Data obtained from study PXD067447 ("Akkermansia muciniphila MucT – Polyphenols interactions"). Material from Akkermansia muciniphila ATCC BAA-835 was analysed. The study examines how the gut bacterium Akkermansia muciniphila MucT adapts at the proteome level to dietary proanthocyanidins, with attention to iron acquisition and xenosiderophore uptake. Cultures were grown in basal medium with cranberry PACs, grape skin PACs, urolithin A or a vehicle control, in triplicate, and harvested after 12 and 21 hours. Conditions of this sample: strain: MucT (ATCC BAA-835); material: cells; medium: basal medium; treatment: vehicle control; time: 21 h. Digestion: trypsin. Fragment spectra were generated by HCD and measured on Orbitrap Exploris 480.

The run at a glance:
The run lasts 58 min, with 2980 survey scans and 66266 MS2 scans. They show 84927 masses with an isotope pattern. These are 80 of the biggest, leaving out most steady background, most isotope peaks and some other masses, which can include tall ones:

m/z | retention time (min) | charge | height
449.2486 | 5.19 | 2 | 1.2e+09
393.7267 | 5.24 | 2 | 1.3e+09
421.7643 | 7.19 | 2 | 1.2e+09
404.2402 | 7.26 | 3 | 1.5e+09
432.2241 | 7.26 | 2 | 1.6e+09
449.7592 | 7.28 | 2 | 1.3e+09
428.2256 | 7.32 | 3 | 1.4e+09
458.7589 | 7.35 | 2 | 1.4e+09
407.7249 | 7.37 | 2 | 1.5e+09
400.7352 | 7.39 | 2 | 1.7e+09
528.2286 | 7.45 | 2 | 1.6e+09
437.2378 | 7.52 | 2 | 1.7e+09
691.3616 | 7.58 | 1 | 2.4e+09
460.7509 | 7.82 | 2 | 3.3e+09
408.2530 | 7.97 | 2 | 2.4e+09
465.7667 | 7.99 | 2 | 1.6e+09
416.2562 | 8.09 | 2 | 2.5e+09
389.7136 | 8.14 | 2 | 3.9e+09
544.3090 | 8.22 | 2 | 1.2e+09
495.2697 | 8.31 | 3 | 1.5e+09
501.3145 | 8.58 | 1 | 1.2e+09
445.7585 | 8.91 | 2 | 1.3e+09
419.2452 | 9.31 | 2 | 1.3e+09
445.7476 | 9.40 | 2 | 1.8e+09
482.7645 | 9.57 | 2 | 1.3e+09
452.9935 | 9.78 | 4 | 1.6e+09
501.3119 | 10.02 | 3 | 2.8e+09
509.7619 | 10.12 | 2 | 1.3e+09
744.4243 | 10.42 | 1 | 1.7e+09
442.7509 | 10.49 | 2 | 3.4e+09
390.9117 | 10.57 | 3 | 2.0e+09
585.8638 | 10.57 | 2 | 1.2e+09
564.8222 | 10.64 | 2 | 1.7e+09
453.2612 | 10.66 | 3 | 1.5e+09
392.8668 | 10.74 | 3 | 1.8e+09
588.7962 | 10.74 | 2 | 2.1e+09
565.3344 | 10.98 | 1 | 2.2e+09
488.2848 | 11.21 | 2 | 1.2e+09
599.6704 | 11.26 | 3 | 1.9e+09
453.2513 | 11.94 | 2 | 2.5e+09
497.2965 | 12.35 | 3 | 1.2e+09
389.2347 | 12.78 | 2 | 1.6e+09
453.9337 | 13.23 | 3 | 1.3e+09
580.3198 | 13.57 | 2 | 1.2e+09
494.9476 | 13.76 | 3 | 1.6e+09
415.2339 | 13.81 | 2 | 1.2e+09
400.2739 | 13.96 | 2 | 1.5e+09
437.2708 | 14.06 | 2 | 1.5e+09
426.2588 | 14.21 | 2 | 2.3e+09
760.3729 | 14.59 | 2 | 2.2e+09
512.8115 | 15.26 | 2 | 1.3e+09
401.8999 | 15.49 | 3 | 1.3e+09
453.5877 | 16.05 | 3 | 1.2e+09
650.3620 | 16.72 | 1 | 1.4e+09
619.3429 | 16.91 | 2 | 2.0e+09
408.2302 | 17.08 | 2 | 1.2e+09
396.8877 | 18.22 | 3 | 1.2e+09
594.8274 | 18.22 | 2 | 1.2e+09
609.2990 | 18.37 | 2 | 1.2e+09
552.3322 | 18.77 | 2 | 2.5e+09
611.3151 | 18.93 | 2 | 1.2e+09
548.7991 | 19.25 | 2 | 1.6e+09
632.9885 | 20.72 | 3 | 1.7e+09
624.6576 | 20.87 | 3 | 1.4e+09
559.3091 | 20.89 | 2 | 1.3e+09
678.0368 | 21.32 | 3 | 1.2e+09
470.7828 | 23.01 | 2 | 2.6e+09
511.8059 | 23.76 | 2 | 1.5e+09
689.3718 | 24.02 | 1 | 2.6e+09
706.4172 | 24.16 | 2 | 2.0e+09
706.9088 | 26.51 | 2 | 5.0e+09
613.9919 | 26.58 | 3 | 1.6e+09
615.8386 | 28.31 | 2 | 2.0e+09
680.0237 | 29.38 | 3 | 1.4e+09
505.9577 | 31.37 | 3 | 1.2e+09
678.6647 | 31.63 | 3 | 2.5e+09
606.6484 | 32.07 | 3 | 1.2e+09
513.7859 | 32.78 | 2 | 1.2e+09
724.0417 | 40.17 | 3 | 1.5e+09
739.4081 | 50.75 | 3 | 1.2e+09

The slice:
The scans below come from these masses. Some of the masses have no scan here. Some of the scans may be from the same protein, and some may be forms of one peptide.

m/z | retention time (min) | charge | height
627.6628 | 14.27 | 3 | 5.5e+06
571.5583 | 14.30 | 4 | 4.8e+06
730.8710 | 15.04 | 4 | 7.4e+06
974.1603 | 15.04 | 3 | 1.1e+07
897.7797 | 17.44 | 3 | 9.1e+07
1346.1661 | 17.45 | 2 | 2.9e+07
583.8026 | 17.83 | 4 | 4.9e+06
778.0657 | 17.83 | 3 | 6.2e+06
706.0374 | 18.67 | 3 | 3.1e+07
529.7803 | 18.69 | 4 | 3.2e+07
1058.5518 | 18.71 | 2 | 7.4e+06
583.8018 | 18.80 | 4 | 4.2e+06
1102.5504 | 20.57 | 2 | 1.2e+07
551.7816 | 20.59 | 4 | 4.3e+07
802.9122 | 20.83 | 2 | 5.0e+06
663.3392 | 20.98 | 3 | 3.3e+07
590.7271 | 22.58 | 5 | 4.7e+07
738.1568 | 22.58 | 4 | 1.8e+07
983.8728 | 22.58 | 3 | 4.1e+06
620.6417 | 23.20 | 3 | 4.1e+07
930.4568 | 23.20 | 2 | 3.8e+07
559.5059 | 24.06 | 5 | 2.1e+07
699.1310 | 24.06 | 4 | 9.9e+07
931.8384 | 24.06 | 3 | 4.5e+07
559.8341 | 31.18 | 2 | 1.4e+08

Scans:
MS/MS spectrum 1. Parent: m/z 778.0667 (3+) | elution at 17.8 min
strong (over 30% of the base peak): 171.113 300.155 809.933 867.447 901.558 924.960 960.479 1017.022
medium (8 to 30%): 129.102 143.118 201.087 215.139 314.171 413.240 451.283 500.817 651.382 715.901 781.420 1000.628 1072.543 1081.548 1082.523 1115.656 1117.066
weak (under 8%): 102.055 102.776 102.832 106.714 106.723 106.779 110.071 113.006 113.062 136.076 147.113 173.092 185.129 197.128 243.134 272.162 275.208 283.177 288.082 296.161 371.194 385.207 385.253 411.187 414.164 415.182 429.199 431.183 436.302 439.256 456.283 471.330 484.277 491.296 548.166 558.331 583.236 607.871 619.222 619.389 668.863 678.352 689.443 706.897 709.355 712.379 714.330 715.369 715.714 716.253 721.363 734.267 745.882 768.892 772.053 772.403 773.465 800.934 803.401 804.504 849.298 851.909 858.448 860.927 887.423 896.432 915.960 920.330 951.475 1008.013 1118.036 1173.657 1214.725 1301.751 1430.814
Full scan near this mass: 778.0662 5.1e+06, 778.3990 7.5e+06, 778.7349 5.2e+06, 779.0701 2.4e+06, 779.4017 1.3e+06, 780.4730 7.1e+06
Peak annotations: 960.479 (y18++), 924.960 (y17++), 300.155 (b3+), 171.113 (b2+), 901.558 (y8+), 809.933 (y15++), 1017.022 (y19++), 867.447 (y16++), 1081.548 (y20++), 143.118 (a2+), 1000.628 (y9+), 715.901 (y13++), 1117.066 (y21++), 451.283 (y8++), 651.382 (y12++), 1115.656 (y10+), 413.240 (b4+), 314.171 (int. AEL), 201.087 (int. AE), 129.102 (y1-H2O+), 500.817 (y9++), 781.420 (y14++), 215.139 (int. EL-CO), 1072.543 (y20-H2O++), 951.475 (y18-H2O++), 243.134 (int. EL), 1301.751 (y12+), 915.960 (y17-H2O++), 385.207 (int. AELA), 619.389 (y5+), 102.055 (immonium E), 491.296 (y4+), 484.277 (b5+), 558.331 (y10++), 607.871 (y11++), 1008.013 (y19-H2O++), 714.330 (b7+), 1214.725 (y11+), 678.352 (y19+++), 804.504 (y7+), 456.283 (a5+), 800.934 (y15-H2O++), 296.161 (int. AEL-H2O), 858.448 (y16-H2O++), 272.162 (a3+), 706.897 (y13-H2O++), 185.129 (int. LA), 147.113 (y1+), 721.363 (y20+++), 173.092 (int. AE-CO), 197.128 (int. VP), 415.182 (int. LADD), 283.177 (int. PGK), 429.199 (int. ELAD), 288.082 (int. DDG)
Putative IDs:
- VAELADDGMESVDVPGKKTSRK (confidence 99%)

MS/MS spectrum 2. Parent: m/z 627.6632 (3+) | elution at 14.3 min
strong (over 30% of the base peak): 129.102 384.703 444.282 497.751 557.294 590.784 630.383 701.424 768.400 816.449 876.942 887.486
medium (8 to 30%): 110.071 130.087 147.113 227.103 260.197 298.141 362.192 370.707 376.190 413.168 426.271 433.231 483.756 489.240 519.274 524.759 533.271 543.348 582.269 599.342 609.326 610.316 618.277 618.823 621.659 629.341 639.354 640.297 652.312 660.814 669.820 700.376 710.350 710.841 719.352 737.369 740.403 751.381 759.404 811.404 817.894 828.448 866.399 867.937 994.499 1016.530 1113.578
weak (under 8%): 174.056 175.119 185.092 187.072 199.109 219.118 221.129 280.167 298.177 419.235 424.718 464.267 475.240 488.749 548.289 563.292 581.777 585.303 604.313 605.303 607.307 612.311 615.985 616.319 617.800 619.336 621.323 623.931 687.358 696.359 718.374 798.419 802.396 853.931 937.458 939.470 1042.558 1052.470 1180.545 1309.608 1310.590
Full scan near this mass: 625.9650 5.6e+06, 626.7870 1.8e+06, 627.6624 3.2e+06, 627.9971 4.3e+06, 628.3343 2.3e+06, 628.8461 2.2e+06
Peak annotations: 444.282 (y4+), 768.400 (b6+), 129.102 (y1-H2O+), 887.486 (y9+), 816.449 (y8+), 876.942 (y16++), 497.751 (b8++), 557.294 (y11++), 590.784 (b10++), 384.703 (b6++), 630.383 (y6+), 701.424 (y7+), 621.659 (precursor-H2O+++), 433.231 (b7++), 147.113 (y1+), 533.271 (b9++), 660.814 (b12-H2O++), 710.841 (b13-NH3++), 1113.578 (y11+), 710.350 (b13-H2O++), 669.820 (b12++), 719.352 (b13++), 1016.530 (y10+), 227.103 (int. EP), 740.403 (a6+), 867.937 (b16++), 994.499 (b8+), 751.381 (b6-NH3+), 543.348 (y5+), 582.269 (b10-NH3++), 489.240 (b8-NH3++), 376.190 (b6-NH3++), 524.759 (b9-NH3++), 260.197 (y2+), 130.087 (y1-NH3+), 639.354 (b5+), 811.404 (b15++), 298.141 (int. PEA), 426.271 (y4-H2O+), 413.168 (int. PEAD), 199.109 (int. EP-CO), 185.092 (int. PS), 280.167 (int. PSI-H2O), 802.396 (b15-H2O++), 548.289 (y11-H2O++), 424.718 (b7-NH3++), 187.072 (int. AD), 488.749 (b8-H2O++), 298.177 (int. PSI), 581.777 (b10-H2O++)
Putative IDs:
- KPREQEPEADASVPSIK (confidence 99%)

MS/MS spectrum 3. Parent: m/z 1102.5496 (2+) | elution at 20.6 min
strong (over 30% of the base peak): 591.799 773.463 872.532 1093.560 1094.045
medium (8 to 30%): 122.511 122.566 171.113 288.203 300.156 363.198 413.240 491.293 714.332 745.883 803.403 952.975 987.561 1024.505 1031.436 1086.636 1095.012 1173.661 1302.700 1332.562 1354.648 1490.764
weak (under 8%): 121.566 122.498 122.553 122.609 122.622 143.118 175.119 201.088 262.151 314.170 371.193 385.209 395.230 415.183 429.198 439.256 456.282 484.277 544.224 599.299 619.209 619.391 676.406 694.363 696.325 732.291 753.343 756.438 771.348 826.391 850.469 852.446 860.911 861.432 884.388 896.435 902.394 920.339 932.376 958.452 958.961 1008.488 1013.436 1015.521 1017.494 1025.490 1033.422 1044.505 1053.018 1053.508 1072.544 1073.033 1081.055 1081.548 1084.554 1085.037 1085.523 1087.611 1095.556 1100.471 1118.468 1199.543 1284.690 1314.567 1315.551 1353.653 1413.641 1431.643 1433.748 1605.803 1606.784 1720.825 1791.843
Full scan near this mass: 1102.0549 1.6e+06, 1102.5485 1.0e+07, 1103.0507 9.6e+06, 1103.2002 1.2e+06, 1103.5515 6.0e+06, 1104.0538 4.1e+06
Compared with scan 1, the neutral mass is about 128.09 Da lighter. Shared peaks include scan 1's b2+, b3+, b4+, b5+ and b7+. Moved by the same mass: that scan's y4+ to 363.198 (y3+ here), y5+ to 491.293 (y4+ here), y7+ to 676.406 (y6+ here), y8+ to 773.463 (y7+ here), y9+ to 872.532 (y8+ here).
Peak annotations: 773.463 (y7+), 1094.045 (precursor-NH3++), 872.532 (y8+), 300.156 (b3+), 987.561 (y9+), 1173.661 (y11+), 1490.764 (y14+), 1302.700 (y12+), 491.293 (y4+), 745.883 (y14++), 803.403 (y15++), 952.975 (y18++), 363.198 (y3+), 171.113 (b2+), 714.332 (b7+), 413.240 (b4+), 1332.562 (b13+), 1031.436 (b10+), 1086.636 (y10+), 1017.494 (y19++), 1720.825 (y16+), 896.435 (y17++), 1605.803 (y15+), 484.277 (b5+), 599.299 (b6+), 771.348 (b8+), 676.406 (y6+), 902.394 (b9+), 314.170 (int. AEL), 175.119 (y1+), 860.911 (y16++), 1433.748 (y13+), 1791.843 (y17+), 1431.643 (b14+), 385.209 (int. AELA), 143.118 (a2+), 1053.018 (y20++), 415.183 (int. LADD), 262.151 (y2+), 1118.468 (b11+), 753.343 (b8-H2O+), 756.438 (y7-NH3+), 1008.488 (y19-H2O++), 1013.436 (b10-H2O+), 456.282 (a5+), 696.325 (b7-H2O+), 1314.567 (b13-H2O+), 201.088 (int. AE), 1284.690 (y12-H2O+), 884.388 (b9-H2O+), 395.230 (b4-H2O+), 429.198 (int. ELAD), 619.391 (y5+), 1044.505 (y20-NH3++)
Putative IDs:
- VAELADDGMESVDVPGKKTSR (confidence 99%)

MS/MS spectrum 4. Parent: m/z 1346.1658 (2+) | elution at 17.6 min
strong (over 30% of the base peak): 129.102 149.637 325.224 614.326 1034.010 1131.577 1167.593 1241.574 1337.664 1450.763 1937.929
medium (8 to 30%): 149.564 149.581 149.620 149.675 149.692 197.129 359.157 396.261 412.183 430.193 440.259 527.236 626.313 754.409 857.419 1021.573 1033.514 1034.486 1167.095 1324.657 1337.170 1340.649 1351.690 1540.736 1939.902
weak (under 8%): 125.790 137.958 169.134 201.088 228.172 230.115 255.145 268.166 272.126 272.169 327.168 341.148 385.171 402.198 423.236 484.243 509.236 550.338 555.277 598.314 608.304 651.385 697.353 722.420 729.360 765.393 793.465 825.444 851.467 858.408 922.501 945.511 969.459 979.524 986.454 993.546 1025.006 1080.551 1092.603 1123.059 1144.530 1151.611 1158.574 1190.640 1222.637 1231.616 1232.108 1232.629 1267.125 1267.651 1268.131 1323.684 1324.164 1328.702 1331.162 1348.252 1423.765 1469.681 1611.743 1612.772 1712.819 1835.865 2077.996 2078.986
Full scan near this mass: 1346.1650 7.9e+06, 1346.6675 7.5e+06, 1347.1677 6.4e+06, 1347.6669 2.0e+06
Peak annotations: 325.224 (int. PVK), 1241.574 (y12+), 614.326 (y6+), 1167.593 (y23++ isotope), 1937.929 (y19+), 1131.577 (y22++), 1337.664 (precursor-NH3++), 1034.010 (y20++ isotope), 1450.763 (b15+), 1167.095 (y23++), 430.193 (b5+), 626.313 (b7+), 1033.514 (y20++), 1340.649 (y13+), 1337.170 (precursor-H2O++), 527.236 (b6+), 1351.690 (b14+), 197.129 (int. PV), 754.409 (b8+), 396.261 (int. APVK), 359.157 (b4+), 440.259 (y4+), 857.419 (y8+), 1540.736 (y15+), 412.183 (b5-H2O+), 1222.637 (b13+), 272.126 (int. AAE), 1232.108 (y24++ isotope), 2078.986 (b21+ isotope), 1611.743 (y16+), 169.134 (int. PV-CO), 272.169 (y2+), 969.459 (y19++), 341.148 (b4-H2O+), 1469.681 (y14+), 268.166 (int. APV), 979.524 (b10+), 1151.611 (b12+), 1144.530 (y11+), 230.115 (b3+), 608.304 (b7-H2O+), 2077.996 (b21+), 1712.819 (y17+), 255.145 (y2-NH3+), 851.467 (b9+), 550.338 (int. PVKPQ), 1267.125 (y25++), 1158.574 (y23-NH3++), 651.385 (int. PVKPQT), 1025.006 (y20-NH3++), 201.088 (int. AE), 729.360 (y7+), 1231.616 (y24++), 402.198 (a5+), 1080.551 (b11+), 765.393 (b16-H2O++), 509.236 (b6-H2O+), 385.171 (int. PGTE), 1123.059 (y22-NH3++), 423.236 (y4-NH3+), 228.172 (int. VK), 327.168 (int. PQT), 986.454 (y9+)
Putative IDs:
- SAAEAPVKPQTAAEVPGTEQDSSPAPR (confidence 99%)

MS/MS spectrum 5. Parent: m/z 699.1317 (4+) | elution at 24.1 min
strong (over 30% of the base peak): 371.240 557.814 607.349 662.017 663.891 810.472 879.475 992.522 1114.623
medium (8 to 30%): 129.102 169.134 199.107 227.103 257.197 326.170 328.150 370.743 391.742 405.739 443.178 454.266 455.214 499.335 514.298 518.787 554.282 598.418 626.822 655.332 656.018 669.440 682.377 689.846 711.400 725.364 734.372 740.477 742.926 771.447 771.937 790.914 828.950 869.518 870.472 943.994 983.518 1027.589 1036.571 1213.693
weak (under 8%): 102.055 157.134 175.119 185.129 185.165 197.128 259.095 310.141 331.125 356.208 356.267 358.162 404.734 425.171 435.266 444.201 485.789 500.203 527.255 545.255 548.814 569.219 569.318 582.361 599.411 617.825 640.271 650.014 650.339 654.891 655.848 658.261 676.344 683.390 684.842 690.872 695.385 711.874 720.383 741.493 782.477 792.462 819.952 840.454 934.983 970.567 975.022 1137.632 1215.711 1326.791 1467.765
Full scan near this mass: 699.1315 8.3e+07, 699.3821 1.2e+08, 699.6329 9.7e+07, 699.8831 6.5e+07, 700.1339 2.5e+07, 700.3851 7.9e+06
Peak annotations: 607.349 (y12++), 810.472 (b7+), 557.814 (y11++), 663.891 (y13++), 662.017 (y20+++), 1114.623 (y11+), 371.240 (y3+), 879.475 (y18++), 992.522 (y20++), 514.298 (y10++), 1213.693 (y12+), 227.103 (int. PE), 499.335 (y4+), 554.282 (int. PVEEV), 828.950 (y17++), 1027.589 (y10+), 443.178 (int. PETD), 734.372 (b14++), 669.440 (y6+), 711.400 (b6+), 740.477 (y7+), 455.214 (int. PVEE), 129.102 (b2++), 725.364 (b14-H2O++), 689.846 (b13-H2O++), 869.518 (y8+), 983.518 (y20-H2O++), 742.926 (y15++), 1036.571 (b9+), 790.914 (b15++), 328.150 (int. PET), 257.197 (b2+), 943.994 (y19++), 199.107 (int. PE-CO), 405.739 (b7++), 518.787 (b9++), 626.822 (b11++), 870.472 (y18-H2O++), 655.332 (b12++), 370.743 (y7++), 326.170 (int. PVE), 169.134 (int. PV-CO), 454.266 (b8++), 197.128 (int. PV), 356.208 (b6++), 175.119 (y1+), 970.567 (y9+), 934.983 (y19-H2O++), 582.361 (b5+), 102.055 (immonium E), 569.318 (b10++), 331.125 (int. DGSA), 792.462 (b7-H2O+), 157.134 (int. AI-CO), 485.789 (y9++), 782.477 (a7+), 548.814 (y11-H2O++), 185.129 (int. AI), 435.266 (y8++), 259.095 (int. EE), 840.454 (b16++), 819.952 (y17-H2O++), 358.162 (int. VEE), 617.825 (b11-H2O++), 310.141 (int. PET-H2O), 654.891 (y13-H2O++)
Putative IDs:
- KKPVEEVPETDGSAIVSGTEAAVKPVR (confidence 99%)

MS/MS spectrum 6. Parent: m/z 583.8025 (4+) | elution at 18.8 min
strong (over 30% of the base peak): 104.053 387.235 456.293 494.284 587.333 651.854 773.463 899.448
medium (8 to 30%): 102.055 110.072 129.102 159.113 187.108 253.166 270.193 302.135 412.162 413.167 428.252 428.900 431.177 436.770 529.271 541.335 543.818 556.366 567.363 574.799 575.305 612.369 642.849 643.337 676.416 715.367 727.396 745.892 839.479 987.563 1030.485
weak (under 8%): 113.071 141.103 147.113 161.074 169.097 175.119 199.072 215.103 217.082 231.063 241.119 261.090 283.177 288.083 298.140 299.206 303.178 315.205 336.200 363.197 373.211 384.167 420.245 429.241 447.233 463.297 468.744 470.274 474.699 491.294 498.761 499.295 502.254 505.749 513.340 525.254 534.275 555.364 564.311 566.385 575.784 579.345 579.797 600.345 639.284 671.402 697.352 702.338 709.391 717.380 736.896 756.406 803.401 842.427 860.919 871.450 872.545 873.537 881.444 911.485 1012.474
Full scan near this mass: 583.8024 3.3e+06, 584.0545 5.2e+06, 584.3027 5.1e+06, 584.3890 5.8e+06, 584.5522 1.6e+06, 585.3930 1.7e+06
Compared with scan 3, this peptide measures about 128.10 Da heavier. The peaks in common include scan 3's y3+, y4+, y6+, y7+, y9+, y14++, y15++ and y16++. Shifted by that mass: scan 3's b2+ to 299.206 (b3+ here), b3+ to 428.252 (b4+ here), b4+ to 541.335 (b5+ here), b5+ to 612.369 (b6+ here), b6+ to 727.396 (b7+ here).
Peak annotations: 773.463 (y7+), 587.333 (y11++), 387.235 (y7++), 651.854 (y12++), 899.448 (b9+), 104.053 (immonium M), 494.284 (y9++), 642.849 (y12-H2O++), 436.770 (y8++), 543.818 (y10++), 643.337 (y12-NH3++), 302.135 (int. SVD), 541.335 (b5+), 1030.485 (b10+), 102.055 (immonium E), 987.563 (y9+), 187.108 (int. SV), 612.369 (b6+), 727.396 (b7+), 676.416 (y6+), 159.113 (int. SV-CO), 745.892 (y14++), 431.177 (int. ESVD), 428.252 (b4+), 717.380 (y13++), 491.294 (y4+), 363.197 (y3+), 842.427 (b8+), 881.444 (b9-H2O+), 175.119 (y1+), 169.097 (int. SV-H2O), 288.083 (int. DDG), 513.340 (a5+), 860.919 (y16++), 283.177 (int. PGK), 231.063 (int. DD), 261.090 (int. ME), 215.103 (int. VD), 709.391 (b7-H2O+), 803.401 (y15++), 1012.474 (b10-H2O+), 199.072 (int. ES-H2O), 299.206 (b3+), 702.338 (y20+++), 217.082 (int. ES), 141.103 (b3-H2O++), 871.450 (a9+)
Putative IDs:
- KVAELADDGMESVDVPGKKTSR (confidence 99%)

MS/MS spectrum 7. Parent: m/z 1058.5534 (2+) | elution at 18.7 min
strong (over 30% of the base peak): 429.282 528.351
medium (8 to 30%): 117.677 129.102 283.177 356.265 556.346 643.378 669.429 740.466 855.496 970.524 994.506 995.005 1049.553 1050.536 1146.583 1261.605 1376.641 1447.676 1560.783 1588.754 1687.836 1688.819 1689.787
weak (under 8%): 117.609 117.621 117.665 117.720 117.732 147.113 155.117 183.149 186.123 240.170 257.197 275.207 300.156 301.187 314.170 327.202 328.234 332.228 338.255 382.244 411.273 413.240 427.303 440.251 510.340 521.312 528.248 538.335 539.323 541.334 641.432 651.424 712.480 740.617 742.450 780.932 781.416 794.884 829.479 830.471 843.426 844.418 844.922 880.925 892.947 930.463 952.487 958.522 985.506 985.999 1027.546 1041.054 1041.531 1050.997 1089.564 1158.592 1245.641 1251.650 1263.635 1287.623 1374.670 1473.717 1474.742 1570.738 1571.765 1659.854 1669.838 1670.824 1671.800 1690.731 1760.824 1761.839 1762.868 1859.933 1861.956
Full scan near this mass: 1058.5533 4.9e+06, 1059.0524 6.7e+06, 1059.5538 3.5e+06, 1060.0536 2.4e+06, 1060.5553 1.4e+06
Peak annotations: 429.282 (y4+), 528.351 (y5+), 283.177 (int. PGK), 1687.836 (b16+), 669.429 (b6+), 1146.583 (y11+), 970.524 (b9+), 1049.553 (precursor-H2O++), 855.496 (b8+), 1447.676 (y14+), 740.466 (b7+), 556.346 (b5+), 1588.754 (b15+), 129.102 (y1-H2O+), 995.005 (y19++ isotope), 1261.605 (y12+), 1689.787 (y16+), 1376.641 (y13+), 1560.783 (y15+), 356.265 (b3+), 643.378 (y6+), 994.506 (y19++), 829.479 (y8+), 257.197 (b2+), 427.303 (b4+), 930.463 (y18++), 985.999 (y19-NH3++), 1287.623 (b12+), 1761.839 (y17+ isotope), 958.522 (y9+), 1473.717 (b14+), 1760.824 (y17+), 275.207 (y2+), 411.273 (y4-H2O+), 742.450 (y7+), 985.506 (b19++), 186.123 (int. GK), 332.228 (y3+), 338.255 (b3-H2O+), 844.922 (b16++ isotope), 794.884 (b15++), 1158.592 (b11+), 641.432 (a6+), 1089.564 (y10+), 1027.546 (b10+), 1670.824 (b16-NH3+), 382.244 (int. VPGK), 1859.933 (y18+), 880.925 (y17++), 844.418 (b16++), 1570.738 (b15-H2O+), 539.323 (b5-NH3+), 1671.800 (y16-H2O+), 300.156 (int. VAE), 1669.838 (b16-H2O+), 147.113 (y1+), 1374.670 (b13+), 538.335 (b5-H2O+), 892.947 (b17++), 240.170 (b2-NH3+), 651.424 (b6-H2O+), 413.240 (int. VAEL), 314.170 (int. AEL)
Putative IDs:
- KKVAELADDGMESVDVPGKK (confidence 99%)

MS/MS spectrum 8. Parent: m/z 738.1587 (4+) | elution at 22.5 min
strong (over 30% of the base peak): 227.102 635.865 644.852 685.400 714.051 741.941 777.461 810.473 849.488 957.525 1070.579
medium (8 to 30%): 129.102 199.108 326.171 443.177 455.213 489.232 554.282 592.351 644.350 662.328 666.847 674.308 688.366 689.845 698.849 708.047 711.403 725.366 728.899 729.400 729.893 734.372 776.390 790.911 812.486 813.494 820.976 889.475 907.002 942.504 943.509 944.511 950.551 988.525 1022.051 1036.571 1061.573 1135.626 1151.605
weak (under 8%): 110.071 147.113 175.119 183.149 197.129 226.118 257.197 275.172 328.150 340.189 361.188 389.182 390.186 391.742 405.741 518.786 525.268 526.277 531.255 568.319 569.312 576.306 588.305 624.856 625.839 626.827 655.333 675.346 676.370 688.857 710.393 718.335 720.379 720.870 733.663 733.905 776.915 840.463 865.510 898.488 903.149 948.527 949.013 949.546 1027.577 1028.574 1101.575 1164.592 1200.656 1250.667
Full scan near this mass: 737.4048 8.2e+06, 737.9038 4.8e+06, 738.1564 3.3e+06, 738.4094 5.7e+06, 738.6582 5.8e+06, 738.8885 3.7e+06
Compared with scan 5, this peptide measures about 156.11 Da heavier. Recurring here: scan 5's b9+, b9++, b10++, b11++, b12++, b14++, b15++ and y1+. Moved by the same mass, divided by the ion's charge: scan 5's y10++ to 592.351 (y11++ here), y11++ to 635.865 (y12++ here), y12++ to 685.400 (y13++ here), y13++ to 741.941 (y14++ here), y15++ to 820.976 (y16++ here).
Peak annotations: 685.400 (y13++), 635.865 (y12++), 741.941 (y14++), 810.473 (b7+), 227.102 (int. PE), 714.051 (y21+++), 849.488 (y17++), 777.461 (y15++), 957.525 (y19++), 1070.579 (y21++), 907.002 (y18++), 129.102 (b2++), 592.351 (y11++), 734.372 (b14++), 820.976 (y16++), 326.171 (int. PVE), 725.366 (b14-H2O++), 199.108 (int. PE-CO), 1022.051 (y20++), 554.282 (int. PVEEV), 790.911 (b15++), 698.849 (b13++), 711.403 (b6+), 443.177 (int. PETD), 455.213 (int. PVEE), 1036.571 (b9+), 689.845 (b13-H2O++), 1061.573 (y21-H2O++), 626.827 (b11++), 175.119 (y1+), 328.150 (int. PET), 405.741 (b7++), 733.905 (precursor-NH3++++), 257.197 (b2+), 518.786 (b9++), 655.333 (b12++), 569.312 (b10++), 949.013 (y19-NH3++), 197.129 (int. PV), 948.527 (y19-H2O++)
Putative IDs:
- KKPVEEVPETDGSAIVSGTEAAVKPVRR (confidence 99%)

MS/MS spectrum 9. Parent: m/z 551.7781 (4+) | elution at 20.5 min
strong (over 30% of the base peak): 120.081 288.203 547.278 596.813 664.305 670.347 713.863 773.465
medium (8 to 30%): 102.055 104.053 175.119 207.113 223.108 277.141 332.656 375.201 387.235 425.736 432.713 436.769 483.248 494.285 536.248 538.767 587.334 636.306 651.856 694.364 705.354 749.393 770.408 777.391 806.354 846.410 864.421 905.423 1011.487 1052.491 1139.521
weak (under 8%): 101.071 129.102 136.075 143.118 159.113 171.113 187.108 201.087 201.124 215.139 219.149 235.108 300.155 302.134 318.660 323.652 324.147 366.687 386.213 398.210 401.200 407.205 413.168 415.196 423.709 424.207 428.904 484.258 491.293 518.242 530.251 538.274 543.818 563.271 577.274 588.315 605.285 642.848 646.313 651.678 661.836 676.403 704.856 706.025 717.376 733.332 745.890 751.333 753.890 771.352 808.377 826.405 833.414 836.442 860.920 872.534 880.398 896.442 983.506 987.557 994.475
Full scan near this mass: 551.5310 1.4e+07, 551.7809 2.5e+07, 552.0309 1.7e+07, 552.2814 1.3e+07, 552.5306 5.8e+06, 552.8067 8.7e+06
Same neutral mass as scan 3, in a different charge state and at about the same time. Shared peaks include scan 3's y4+, y6+, y7+, y8+, y9+, y14++, y16++ and y17++.
Peak annotations: 547.278 (precursor-H2O++++), 773.465 (y7+), 387.235 (y7++), 587.334 (y11++), 651.856 (y12++), 494.285 (y9++), 175.119 (y1+), 104.053 (immonium M), 436.769 (y8++), 102.055 (immonium E), 171.113 (b2+), 771.352 (b8+), 642.848 (y12-H2O++), 302.134 (int. SVD), 543.818 (y10++), 143.118 (a2+), 300.155 (b3+), 987.557 (y9+), 896.442 (y17++), 745.890 (y14++), 860.920 (y16++), 717.376 (y13++), 491.293 (y4+), 676.403 (y6+), 872.534 (y8+)
Putative IDs:
- VAELADDGMESVDVPGKKTSR (confidence 99%)
Further peaks fit a co-eluting peptide: SYREQISFVQDRPGHDLR, 4+, precursor 551.53. Ions: 288.203 (y2+), 407.205 (b3+), 536.248 (b4+), 664.305 (b5+), 694.364 (y6+), 777.391 (b6+), 864.421 (b7+), 1011.487 (b8+)

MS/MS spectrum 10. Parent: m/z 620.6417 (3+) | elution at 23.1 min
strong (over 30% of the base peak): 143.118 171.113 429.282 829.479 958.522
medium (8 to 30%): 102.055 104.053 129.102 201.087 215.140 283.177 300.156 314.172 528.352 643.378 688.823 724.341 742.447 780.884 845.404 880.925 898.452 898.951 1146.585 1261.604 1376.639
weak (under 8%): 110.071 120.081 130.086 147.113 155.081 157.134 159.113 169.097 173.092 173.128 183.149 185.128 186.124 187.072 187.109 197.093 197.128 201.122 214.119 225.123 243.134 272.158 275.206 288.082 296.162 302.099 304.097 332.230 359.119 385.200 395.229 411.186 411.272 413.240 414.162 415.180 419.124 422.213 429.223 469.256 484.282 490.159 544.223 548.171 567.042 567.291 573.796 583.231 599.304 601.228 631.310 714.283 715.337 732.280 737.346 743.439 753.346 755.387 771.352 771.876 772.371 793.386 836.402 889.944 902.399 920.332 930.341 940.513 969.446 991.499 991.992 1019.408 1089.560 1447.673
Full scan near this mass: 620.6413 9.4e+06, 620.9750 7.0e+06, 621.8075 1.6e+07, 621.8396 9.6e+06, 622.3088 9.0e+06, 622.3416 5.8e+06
Against scan 7, the neutral mass is about 256.19 Da lighter. Recurring here: that scan's y8+, y9+, y10+, y11+, y12+, y13+, y14+ and y17++. Shifted by that mass: that scan's b4+ to 171.113 (b2+ here), b5+ to 300.156 (b3+ here), b6+ to 413.240 (b4+ here), b7+ to 484.282 (b5+ here), b8+ to 599.304 (b6+ here).
Peak annotations: 429.282 (y4+), 171.113 (b2+), 143.118 (a2+), 829.479 (y8+), 958.522 (y9+), 643.378 (y6+), 300.156 (b3+), 129.102 (y1-H2O+), 283.177 (int. PGK), 724.341 (y14++), 528.352 (y5+), 780.884 (y15++), 742.447 (y7+), 1146.585 (y11+), 688.823 (y13++), 102.055 (immonium E), 845.404 (y16++), 201.087 (int. AE), 104.053 (immonium M), 215.140 (int. EL-CO), 314.172 (int. AEL), 880.925 (y17++), 1376.639 (y13+), 1261.604 (y12+), 186.124 (int. GK), 631.310 (y12++), 147.113 (y1+), 771.352 (b8+), 243.134 (int. EL), 1089.560 (y10+), 836.402 (y16-H2O++), 1447.673 (y14+), 573.796 (y11++), 169.097 (int. SV-H2O), 288.082 (int. DDG), 197.128 (int. VP), 940.513 (y9-H2O+), 332.230 (y3+), 173.092 (int. AE-CO), 130.086 (y1-NH3+), 157.134 (int. LA-CO), 772.371 (y15-NH3++), 185.128 (int. LA), 187.072 (int. AD), 415.180 (int. LADD), 715.337 (y14-H2O++), 413.240 (b4+), 359.119 (int. ADDG), 411.272 (y4-H2O+), 302.099 (int. ADD), 159.113 (int. SV-CO), 395.229 (b4-H2O+), 902.399 (b9+), 296.162 (int. AEL-H2O), 275.206 (y2+), 771.876 (y15-H2O++), 225.123 (int. EL-H2O), 484.282 (b5+), 599.304 (b6+), 187.109 (int. SV), 753.346 (b8-H2O+), 419.124 (int. DDGM), 272.158 (a3+), 155.081 (int. PG), 304.097 (int. DGM)
Putative IDs:
- VAELADDGMESVDVPGKK (confidence 99%)

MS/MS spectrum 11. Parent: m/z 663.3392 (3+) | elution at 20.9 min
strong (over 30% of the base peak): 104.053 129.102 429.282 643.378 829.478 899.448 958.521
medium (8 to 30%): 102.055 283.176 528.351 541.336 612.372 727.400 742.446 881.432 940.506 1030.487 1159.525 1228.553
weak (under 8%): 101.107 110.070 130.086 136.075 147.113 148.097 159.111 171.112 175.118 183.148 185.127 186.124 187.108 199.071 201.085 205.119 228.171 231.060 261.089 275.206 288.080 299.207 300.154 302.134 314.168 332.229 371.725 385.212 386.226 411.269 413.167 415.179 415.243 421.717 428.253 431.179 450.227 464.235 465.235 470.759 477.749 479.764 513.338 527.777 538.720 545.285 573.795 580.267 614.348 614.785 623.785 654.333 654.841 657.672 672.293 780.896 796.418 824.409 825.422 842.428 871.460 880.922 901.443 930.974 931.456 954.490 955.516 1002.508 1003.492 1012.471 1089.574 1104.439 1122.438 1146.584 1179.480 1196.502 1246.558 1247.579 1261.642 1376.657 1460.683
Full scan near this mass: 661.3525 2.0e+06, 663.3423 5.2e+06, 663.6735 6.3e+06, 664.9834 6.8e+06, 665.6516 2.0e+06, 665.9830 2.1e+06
Relative to scan 10, the neutral mass is about 128.09 Da heavier. Shared peaks include that scan's y5+, y6+, y7+, y8+, y9+, y11+, y11++ and y17++. Moved by the same mass: scan 10's b2+ to 299.207 (b3+ here), b3+ to 428.253 (b4+ here), b4+ to 541.336 (b5+ here), b5+ to 612.372 (b6+ here), b6+ to 727.400 (b7+ here).
Peak annotations: 429.282 (y4+), 899.448 (b9+), 829.478 (y8+), 643.378 (y6+), 129.102 (y1-H2O+), 104.053 (immonium M), 958.521 (y9+), 1030.487 (b10+), 283.176 (int. PGK), 528.351 (y5+), 742.446 (y7+), 102.055 (immonium E), 612.372 (b6+), 541.336 (b5+), 1228.553 (b12-H2O+), 940.506 (y9-H2O+), 1159.525 (b11+), 881.432 (b9-H2O+), 727.400 (b7+), 842.428 (b8+), 470.759 (y9-H2O++), 147.113 (y1+), 187.108 (int. SV), 159.111 (int. SV-CO), 1246.558 (b12+), 415.243 (y8++), 428.253 (b4+), 332.229 (y3+), 130.086 (y1-NH3+), 302.134 (int. SVD), 880.922 (y17++), 824.409 (b8-H2O+), 186.124 (int. GK), 450.227 (b9++), 228.171 (b2+), 1012.471 (b10-H2O+), 1146.584 (y11+), 261.089 (int. ME), 299.207 (b3+), 411.269 (y4-H2O+), 614.785 (b12-H2O++), 300.154 (int. VAE), 421.717 (b8++), 479.764 (y9++), 275.206 (y2+), 623.785 (b12++), 201.085 (int. AE), 580.267 (b11++), 371.725 (y7++), 431.179 (int. ESVD), 288.080 (int. DDG), 545.285 (y10++), 171.112 (int. VA), 231.060 (int. DD), 513.338 (a5+), 573.795 (y11++), 101.107 (a1+), 415.179 (int. LADD), 185.127 (int. LA)
Putative IDs:
- KVAELADDGMESVDVPGKK (confidence 99%)

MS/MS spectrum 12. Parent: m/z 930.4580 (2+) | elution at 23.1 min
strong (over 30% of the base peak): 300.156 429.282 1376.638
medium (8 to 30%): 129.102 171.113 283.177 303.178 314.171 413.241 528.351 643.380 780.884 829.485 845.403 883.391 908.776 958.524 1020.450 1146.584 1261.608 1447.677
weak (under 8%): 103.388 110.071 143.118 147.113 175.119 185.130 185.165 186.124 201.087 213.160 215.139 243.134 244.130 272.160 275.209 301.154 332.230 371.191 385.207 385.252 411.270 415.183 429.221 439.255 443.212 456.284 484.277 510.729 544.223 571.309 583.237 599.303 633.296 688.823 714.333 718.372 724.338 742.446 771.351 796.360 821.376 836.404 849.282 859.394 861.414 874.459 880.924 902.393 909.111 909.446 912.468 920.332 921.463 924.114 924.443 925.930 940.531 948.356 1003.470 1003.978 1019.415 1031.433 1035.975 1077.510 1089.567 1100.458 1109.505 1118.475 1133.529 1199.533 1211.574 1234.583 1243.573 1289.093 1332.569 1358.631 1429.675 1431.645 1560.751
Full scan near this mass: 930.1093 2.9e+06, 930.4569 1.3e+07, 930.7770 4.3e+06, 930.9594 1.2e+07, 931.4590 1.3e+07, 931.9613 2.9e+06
Same neutral mass as scan 10, in a different charge state and at about the same time. Recurring here: scan 10's y12+, y13+, y13++, y14+, y14++, y15++, y16++ and y17++.
Peak annotations: 429.282 (y4+), 300.156 (b3+), 1376.638 (y13+), 1447.677 (y14+), 1146.584 (y11+), 171.113 (b2+), 528.351 (y5+), 1261.608 (y12+), 958.524 (y9+), 829.485 (y8+), 643.380 (y6+), 283.177 (int. PGK), 413.241 (b4+), 129.102 (y1-H2O+), 780.884 (y15++), 314.171 (int. AEL), 845.403 (y16++), 143.118 (a2+), 385.207 (int. AELA), 1089.567 (y10+), 484.277 (b5+), 1560.751 (y15+), 921.463 (precursor-H2O++), 880.924 (y17++), 724.338 (y14++), 1332.569 (b13+), 742.446 (y7+), 902.393 (b9+), 714.333 (b7+), 771.351 (b8+), 599.303 (b6+), 332.230 (y3+), 1031.433 (b10+), 201.087 (int. AE), 456.284 (a5+), 415.183 (int. LADD), 411.270 (y4-H2O+), 836.404 (y16-H2O++), 243.134 (int. EL), 1100.458 (b11-H2O+), 215.139 (int. EL-CO), 688.823 (y13++), 1199.533 (b12-H2O+), 1358.631 (y13-H2O+), 275.209 (y2+), 147.113 (y1+), 1429.675 (y14-H2O+), 1431.645 (b14+), 1118.475 (b11+), 272.160 (a3+), 186.124 (int. GK), 185.130 (int. LA)
Putative IDs:
- VAELADDGMESVDVPGKK (confidence 99%)
Further peaks fit a co-eluting peptide: VLDDKFGVEKGM(ox)MSTIHSYTNDQR, 3+, precursor 929.78. Ions: 175.119 (y1+), 213.160 (b2+), 303.178 (y2+), 443.212 (b4+), 571.309 (b5+), 633.296 (y5+), 796.360 (y6+), 883.391 (y7+), 1020.450 (y8+), 1133.529 (y9+), 1234.583 (y10+)

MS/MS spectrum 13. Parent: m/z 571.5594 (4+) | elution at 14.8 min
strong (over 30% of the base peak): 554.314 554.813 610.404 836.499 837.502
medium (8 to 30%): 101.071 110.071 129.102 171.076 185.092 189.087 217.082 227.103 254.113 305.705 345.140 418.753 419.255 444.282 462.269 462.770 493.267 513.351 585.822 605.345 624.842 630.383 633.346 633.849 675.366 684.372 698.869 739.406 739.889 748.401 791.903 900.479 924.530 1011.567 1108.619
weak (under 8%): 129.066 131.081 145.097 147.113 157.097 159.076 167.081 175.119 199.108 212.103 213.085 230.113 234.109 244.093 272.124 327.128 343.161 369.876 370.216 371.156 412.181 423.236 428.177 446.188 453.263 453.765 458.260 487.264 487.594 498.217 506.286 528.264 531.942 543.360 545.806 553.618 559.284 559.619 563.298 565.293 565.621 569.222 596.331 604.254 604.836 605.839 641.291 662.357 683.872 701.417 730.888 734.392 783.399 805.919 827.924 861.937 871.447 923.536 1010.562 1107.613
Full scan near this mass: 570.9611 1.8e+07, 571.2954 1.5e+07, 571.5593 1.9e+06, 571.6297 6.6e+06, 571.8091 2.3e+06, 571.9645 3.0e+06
Relative to scan 2, the neutral mass is about 402.24 Da heavier. Recurring here: that scan's y1+, y4+, y6+ and y7+. Moved by the same mass, divided by the ion's charge: that scan's b6++ to 585.822 (b9++ here), b8++ to 698.869 (b11++ here), b9++ to 734.392 (b12++ here), b10++ to 791.903 (b13++ here).
Peak annotations: 101.071 (immonium Q), 129.102 (y1-H2O+), 444.282 (y4+), 791.903 (b13++), 698.869 (b11++), 585.822 (b9++), 630.383 (y6+), 861.937 (b15-H2O++), 701.417 (y7+), 734.392 (b12++), 528.264 (b13+++), 423.236 (b10+++), 147.113 (y1+), 783.399 (b13-NH3++)
Putative IDs:
- FVRKPREQEPEADASVPSIK (confidence 90%)
Further peaks fit a co-eluting peptide: TDQTGTPSSPEPPKLR, 3+, precursor 570.96. Ions: 175.119 (y1+), 217.082 (b2+), 345.140 (b3+), 446.188 (b4+), 513.351 (y4+), 604.254 (b6+), 610.404 (y5+), 836.499 (y7+), 923.536 (y8+), 1010.562 (y9+), 1107.613 (y10+)

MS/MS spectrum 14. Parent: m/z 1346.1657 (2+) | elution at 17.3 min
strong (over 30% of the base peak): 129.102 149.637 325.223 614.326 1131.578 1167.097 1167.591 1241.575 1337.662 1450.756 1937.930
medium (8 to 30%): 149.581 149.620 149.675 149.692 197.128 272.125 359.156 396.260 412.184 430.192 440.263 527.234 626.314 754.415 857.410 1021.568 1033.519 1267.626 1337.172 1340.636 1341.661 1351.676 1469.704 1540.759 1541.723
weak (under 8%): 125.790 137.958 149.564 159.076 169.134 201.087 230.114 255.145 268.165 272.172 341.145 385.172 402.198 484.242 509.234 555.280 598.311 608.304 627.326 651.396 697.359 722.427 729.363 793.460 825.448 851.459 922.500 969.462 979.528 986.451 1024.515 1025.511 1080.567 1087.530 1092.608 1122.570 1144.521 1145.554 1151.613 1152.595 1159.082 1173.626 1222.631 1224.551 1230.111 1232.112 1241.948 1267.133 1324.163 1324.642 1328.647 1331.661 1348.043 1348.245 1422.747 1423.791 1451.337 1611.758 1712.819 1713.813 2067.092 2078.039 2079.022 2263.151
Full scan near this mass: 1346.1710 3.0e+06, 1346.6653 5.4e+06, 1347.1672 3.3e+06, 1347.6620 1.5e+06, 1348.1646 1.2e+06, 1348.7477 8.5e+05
Same precursor as scan 4 and at about the same time. Shared peaks include that scan's y16+, y17+, y19+, y19++, y20++, y22++, y23++ and y25++.
Peak annotations: 325.223 (int. PVK), 1241.575 (y12+), 614.326 (y6+), 1131.578 (y22++), 1937.930 (y19+), 1167.591 (y23++ isotope), 1337.662 (precursor-NH3++), 1450.756 (b15+), 1167.097 (y23++), 626.314 (b7+), 430.192 (b5+), 1033.519 (y20++), 1340.636 (y13+), 754.415 (b8+), 1337.172 (precursor-H2O++), 396.260 (int. APVK), 1351.676 (b14+), 359.156 (b4+), 197.128 (int. PV), 440.263 (y4+), 1267.626 (y25++ isotope), 857.410 (y8+), 272.125 (int. AAE), 412.184 (b5-H2O+), 1469.704 (y14+), 341.145 (b4-H2O+), 1151.613 (b12+), 1611.758 (y16+), 969.462 (y19++), 230.114 (b3+), 1222.631 (b13+), 272.172 (y2+), 169.134 (int. PV-CO), 608.304 (b7-H2O+), 1080.567 (b11+), 1224.551 (y12-NH3+), 1267.133 (y25++), 1713.813 (y17+ isotope), 979.528 (b10+), 851.459 (b9+), 255.145 (y2-NH3+), 385.172 (int. PGTE), 402.198 (a5+), 268.165 (int. APV), 729.363 (y7+), 1144.521 (y11+), 2078.039 (b21+), 1712.819 (y17+), 201.087 (int. AE), 986.451 (y9+), 509.234 (b6-H2O+), 1122.570 (y22-H2O++), 159.076 (b2+), 1024.515 (y20-H2O++)
Putative IDs:
- SAAEAPVKPQTAAEVPGTEQDSSPAPR (confidence 99%)

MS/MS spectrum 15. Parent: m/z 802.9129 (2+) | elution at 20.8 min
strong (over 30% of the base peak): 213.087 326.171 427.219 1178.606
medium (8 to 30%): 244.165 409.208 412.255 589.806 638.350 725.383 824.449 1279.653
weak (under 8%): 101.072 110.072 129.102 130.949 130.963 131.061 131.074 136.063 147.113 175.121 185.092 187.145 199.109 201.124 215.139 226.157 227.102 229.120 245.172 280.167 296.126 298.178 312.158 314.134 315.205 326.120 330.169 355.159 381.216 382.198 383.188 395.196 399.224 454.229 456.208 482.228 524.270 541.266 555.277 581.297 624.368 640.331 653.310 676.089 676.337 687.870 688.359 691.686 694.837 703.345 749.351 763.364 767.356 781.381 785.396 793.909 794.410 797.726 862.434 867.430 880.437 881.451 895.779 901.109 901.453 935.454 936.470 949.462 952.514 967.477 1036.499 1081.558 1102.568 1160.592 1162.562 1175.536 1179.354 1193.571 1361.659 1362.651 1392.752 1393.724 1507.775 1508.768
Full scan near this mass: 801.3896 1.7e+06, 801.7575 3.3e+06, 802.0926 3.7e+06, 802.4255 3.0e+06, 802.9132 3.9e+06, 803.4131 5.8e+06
Peak annotations: 1178.606 (y11+), 213.087 (b2+), 326.171 (b3+), 427.219 (b4+), 725.383 (y7+), 412.255 (y4+), 244.165 (y2+), 409.208 (b4-H2O+), 638.350 (y6+), 589.806 (y11++), 1279.653 (y12+), 824.449 (y8+), 794.410 (precursor-NH3++), 952.514 (y9+), 399.224 (a4+), 129.102 (y1-H2O+), 355.159 (int. PEQ), 793.909 (precursor-H2O++), 185.092 (a2+), 314.134 (int. SPE), 640.331 (y12++), 454.229 (int. PEQV), 1081.558 (y10+), 880.437 (b8+), 227.102 (int. PE), 781.381 (b7+), 541.266 (int. PEQVS), 967.477 (b9+), 1392.752 (y13+), 1193.571 (b11+), 215.139 (int. LT), 581.297 (y11-NH3++), 199.109 (int. TP), 1160.592 (y11-H2O+), 862.434 (b8-H2O+), 1362.651 (b13+ isotope), 226.157 (y2-H2O+), 1361.659 (b13+), 763.364 (b7-H2O+), 395.196 (int. PEPA), 1508.768 (y14+ isotope), 524.270 (b5+), 315.205 (y3+), 229.120 (int. DL), 688.359 (y13-NH3++), 1507.775 (y14+), 298.178 (a3+), 687.870 (y13-H2O++), 147.113 (y1+), 201.124 (int. DL-CO), 296.126 (int. SPE-H2O), 456.208 (int. TPEQ), 101.072 (immonium Q), 949.462 (b9-H2O+), 653.310 (b6+), 187.145 (int. LT-CO)
Putative IDs:
- PDLTPEQVSPEPAPK (confidence 99%)

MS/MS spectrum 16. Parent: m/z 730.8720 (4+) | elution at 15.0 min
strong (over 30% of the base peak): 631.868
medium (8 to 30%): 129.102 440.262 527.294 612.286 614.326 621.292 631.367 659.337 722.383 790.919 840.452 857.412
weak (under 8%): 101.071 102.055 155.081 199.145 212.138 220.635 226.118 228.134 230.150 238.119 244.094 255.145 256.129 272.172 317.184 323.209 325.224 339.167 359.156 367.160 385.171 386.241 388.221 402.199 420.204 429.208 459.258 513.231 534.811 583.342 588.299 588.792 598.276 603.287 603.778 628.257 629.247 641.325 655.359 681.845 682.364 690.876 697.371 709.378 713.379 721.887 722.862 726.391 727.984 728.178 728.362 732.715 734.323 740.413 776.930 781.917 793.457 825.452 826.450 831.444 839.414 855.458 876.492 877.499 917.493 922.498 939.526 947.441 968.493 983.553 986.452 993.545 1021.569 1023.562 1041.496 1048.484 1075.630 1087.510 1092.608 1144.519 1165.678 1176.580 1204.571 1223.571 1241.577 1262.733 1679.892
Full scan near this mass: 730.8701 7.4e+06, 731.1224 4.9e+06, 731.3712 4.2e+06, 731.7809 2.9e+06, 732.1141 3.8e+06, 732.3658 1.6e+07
Compared with scan 4, the neutral mass is about 229.14 Da heavier. Recurring here: that scan's y2+, y4+, y6+, y8+, y9+, y11+ and y12+. Moved by the same mass: scan 4's b3+ to 459.258 (b5+ here), b4+ to 588.299 (b6+ here), b5+ to 659.337 (b7+ here), b7+ to 855.458 (b9+ here), b8+ to 983.553 (b10+ here).
Peak annotations: 621.292 (y12++), 840.452 (b17++), 790.919 (b16++), 440.262 (y4+), 614.326 (y6+), 857.412 (y8+), 659.337 (b7+), 612.286 (y12-H2O++), 527.294 (y5+), 726.391 (b15++), 1241.577 (y12+), 628.257 (int. PGTEQD), 986.452 (y9+), 385.171 (int. PGTE), 230.150 (b2+), 238.119 (int. PGT-H2O), 513.231 (int. PGTEQ), 588.299 (b6+), 256.129 (int. PGT), 272.172 (y2+), 855.458 (b9+), 155.081 (int. PG), 1223.571 (y12-H2O+), 102.055 (immonium E), 690.876 (b14++), 420.204 (y8-H2O++), 1144.519 (y11+), 831.444 (b17-H2O++), 781.917 (b16-H2O++), 220.635 (y4++), 641.325 (b7-H2O+), 226.118 (int. PQ), 101.071 (immonium Q), 459.258 (b5+), 983.553 (b10+), 1679.892 (b17+), 655.359 (b13++), 917.493 (b19++), 212.138 (b2-H2O+), 429.208 (y8++), 244.094 (int. QD), 359.156 (int. TEQ), 388.221 (b4+), 325.224 (int. PVK), 317.184 (b3+), 682.364 (b14-NH3++), 1087.510 (y10+), 255.145 (y2-NH3+)
Putative IDs:
- TKSAAEAPVKPQTAAEVPGTEQDSSPAPR (confidence 99%)

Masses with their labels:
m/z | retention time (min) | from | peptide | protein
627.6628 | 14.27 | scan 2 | KPREQEPEADASVPSIK | rho
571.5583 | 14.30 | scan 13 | FVRKPREQEPEADASVPSIK | rho
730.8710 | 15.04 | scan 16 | TKSAAEAPVKPQTAAEVPGTEQDSSPAPR | rho
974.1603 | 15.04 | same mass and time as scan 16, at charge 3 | TKSAAEAPVKPQTAAEVPGTEQDSSPAPR | rho
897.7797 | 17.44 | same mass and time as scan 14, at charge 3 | SAAEAPVKPQTAAEVPGTEQDSSPAPR | rho
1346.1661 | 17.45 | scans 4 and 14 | SAAEAPVKPQTAAEVPGTEQDSSPAPR | rho
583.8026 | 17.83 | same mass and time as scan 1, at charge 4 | VAELADDGMESVDVPGKKTSRK | rho
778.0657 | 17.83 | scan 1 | VAELADDGMESVDVPGKKTSRK | rho
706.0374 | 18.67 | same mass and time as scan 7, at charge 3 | KKVAELADDGMESVDVPGKK | rho
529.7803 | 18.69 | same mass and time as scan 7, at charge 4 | KKVAELADDGMESVDVPGKK | rho
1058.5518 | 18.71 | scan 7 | KKVAELADDGMESVDVPGKK | rho
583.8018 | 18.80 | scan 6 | KVAELADDGMESVDVPGKKTSR | rho
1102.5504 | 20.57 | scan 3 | VAELADDGMESVDVPGKKTSR | rho
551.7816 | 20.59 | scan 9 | VAELADDGMESVDVPGKKTSR | rho
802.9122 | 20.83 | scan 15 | PDLTPEQVSPEPAPK | rho
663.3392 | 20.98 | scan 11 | KVAELADDGMESVDVPGKK | rho
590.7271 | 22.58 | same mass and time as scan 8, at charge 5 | KKPVEEVPETDGSAIVSGTEAAVKPVRR | rho
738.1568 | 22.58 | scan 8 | KKPVEEVPETDGSAIVSGTEAAVKPVRR | rho
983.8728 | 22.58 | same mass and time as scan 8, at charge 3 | KKPVEEVPETDGSAIVSGTEAAVKPVRR | rho
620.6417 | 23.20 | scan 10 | VAELADDGMESVDVPGKK | rho
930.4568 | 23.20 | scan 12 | VAELADDGMESVDVPGKK | rho
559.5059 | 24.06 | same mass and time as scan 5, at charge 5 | KKPVEEVPETDGSAIVSGTEAAVKPVR | rho
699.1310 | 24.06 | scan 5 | KKPVEEVPETDGSAIVSGTEAAVKPVR | rho
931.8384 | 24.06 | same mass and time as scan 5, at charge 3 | KKPVEEVPETDGSAIVSGTEAAVKPVR | rho
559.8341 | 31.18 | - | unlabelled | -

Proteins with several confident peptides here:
- Scans 1, 2, 3, 4, 5, 6, 7, 8, 9, 10, 11, 12, 13, 14, 15 and 16: 13 peptides of Transcription termination factor Rho (rho, B2UQ10). These scans cover residues 6-20, 27-55, 61-84, 108-135 and 188-207 of its 659 residues.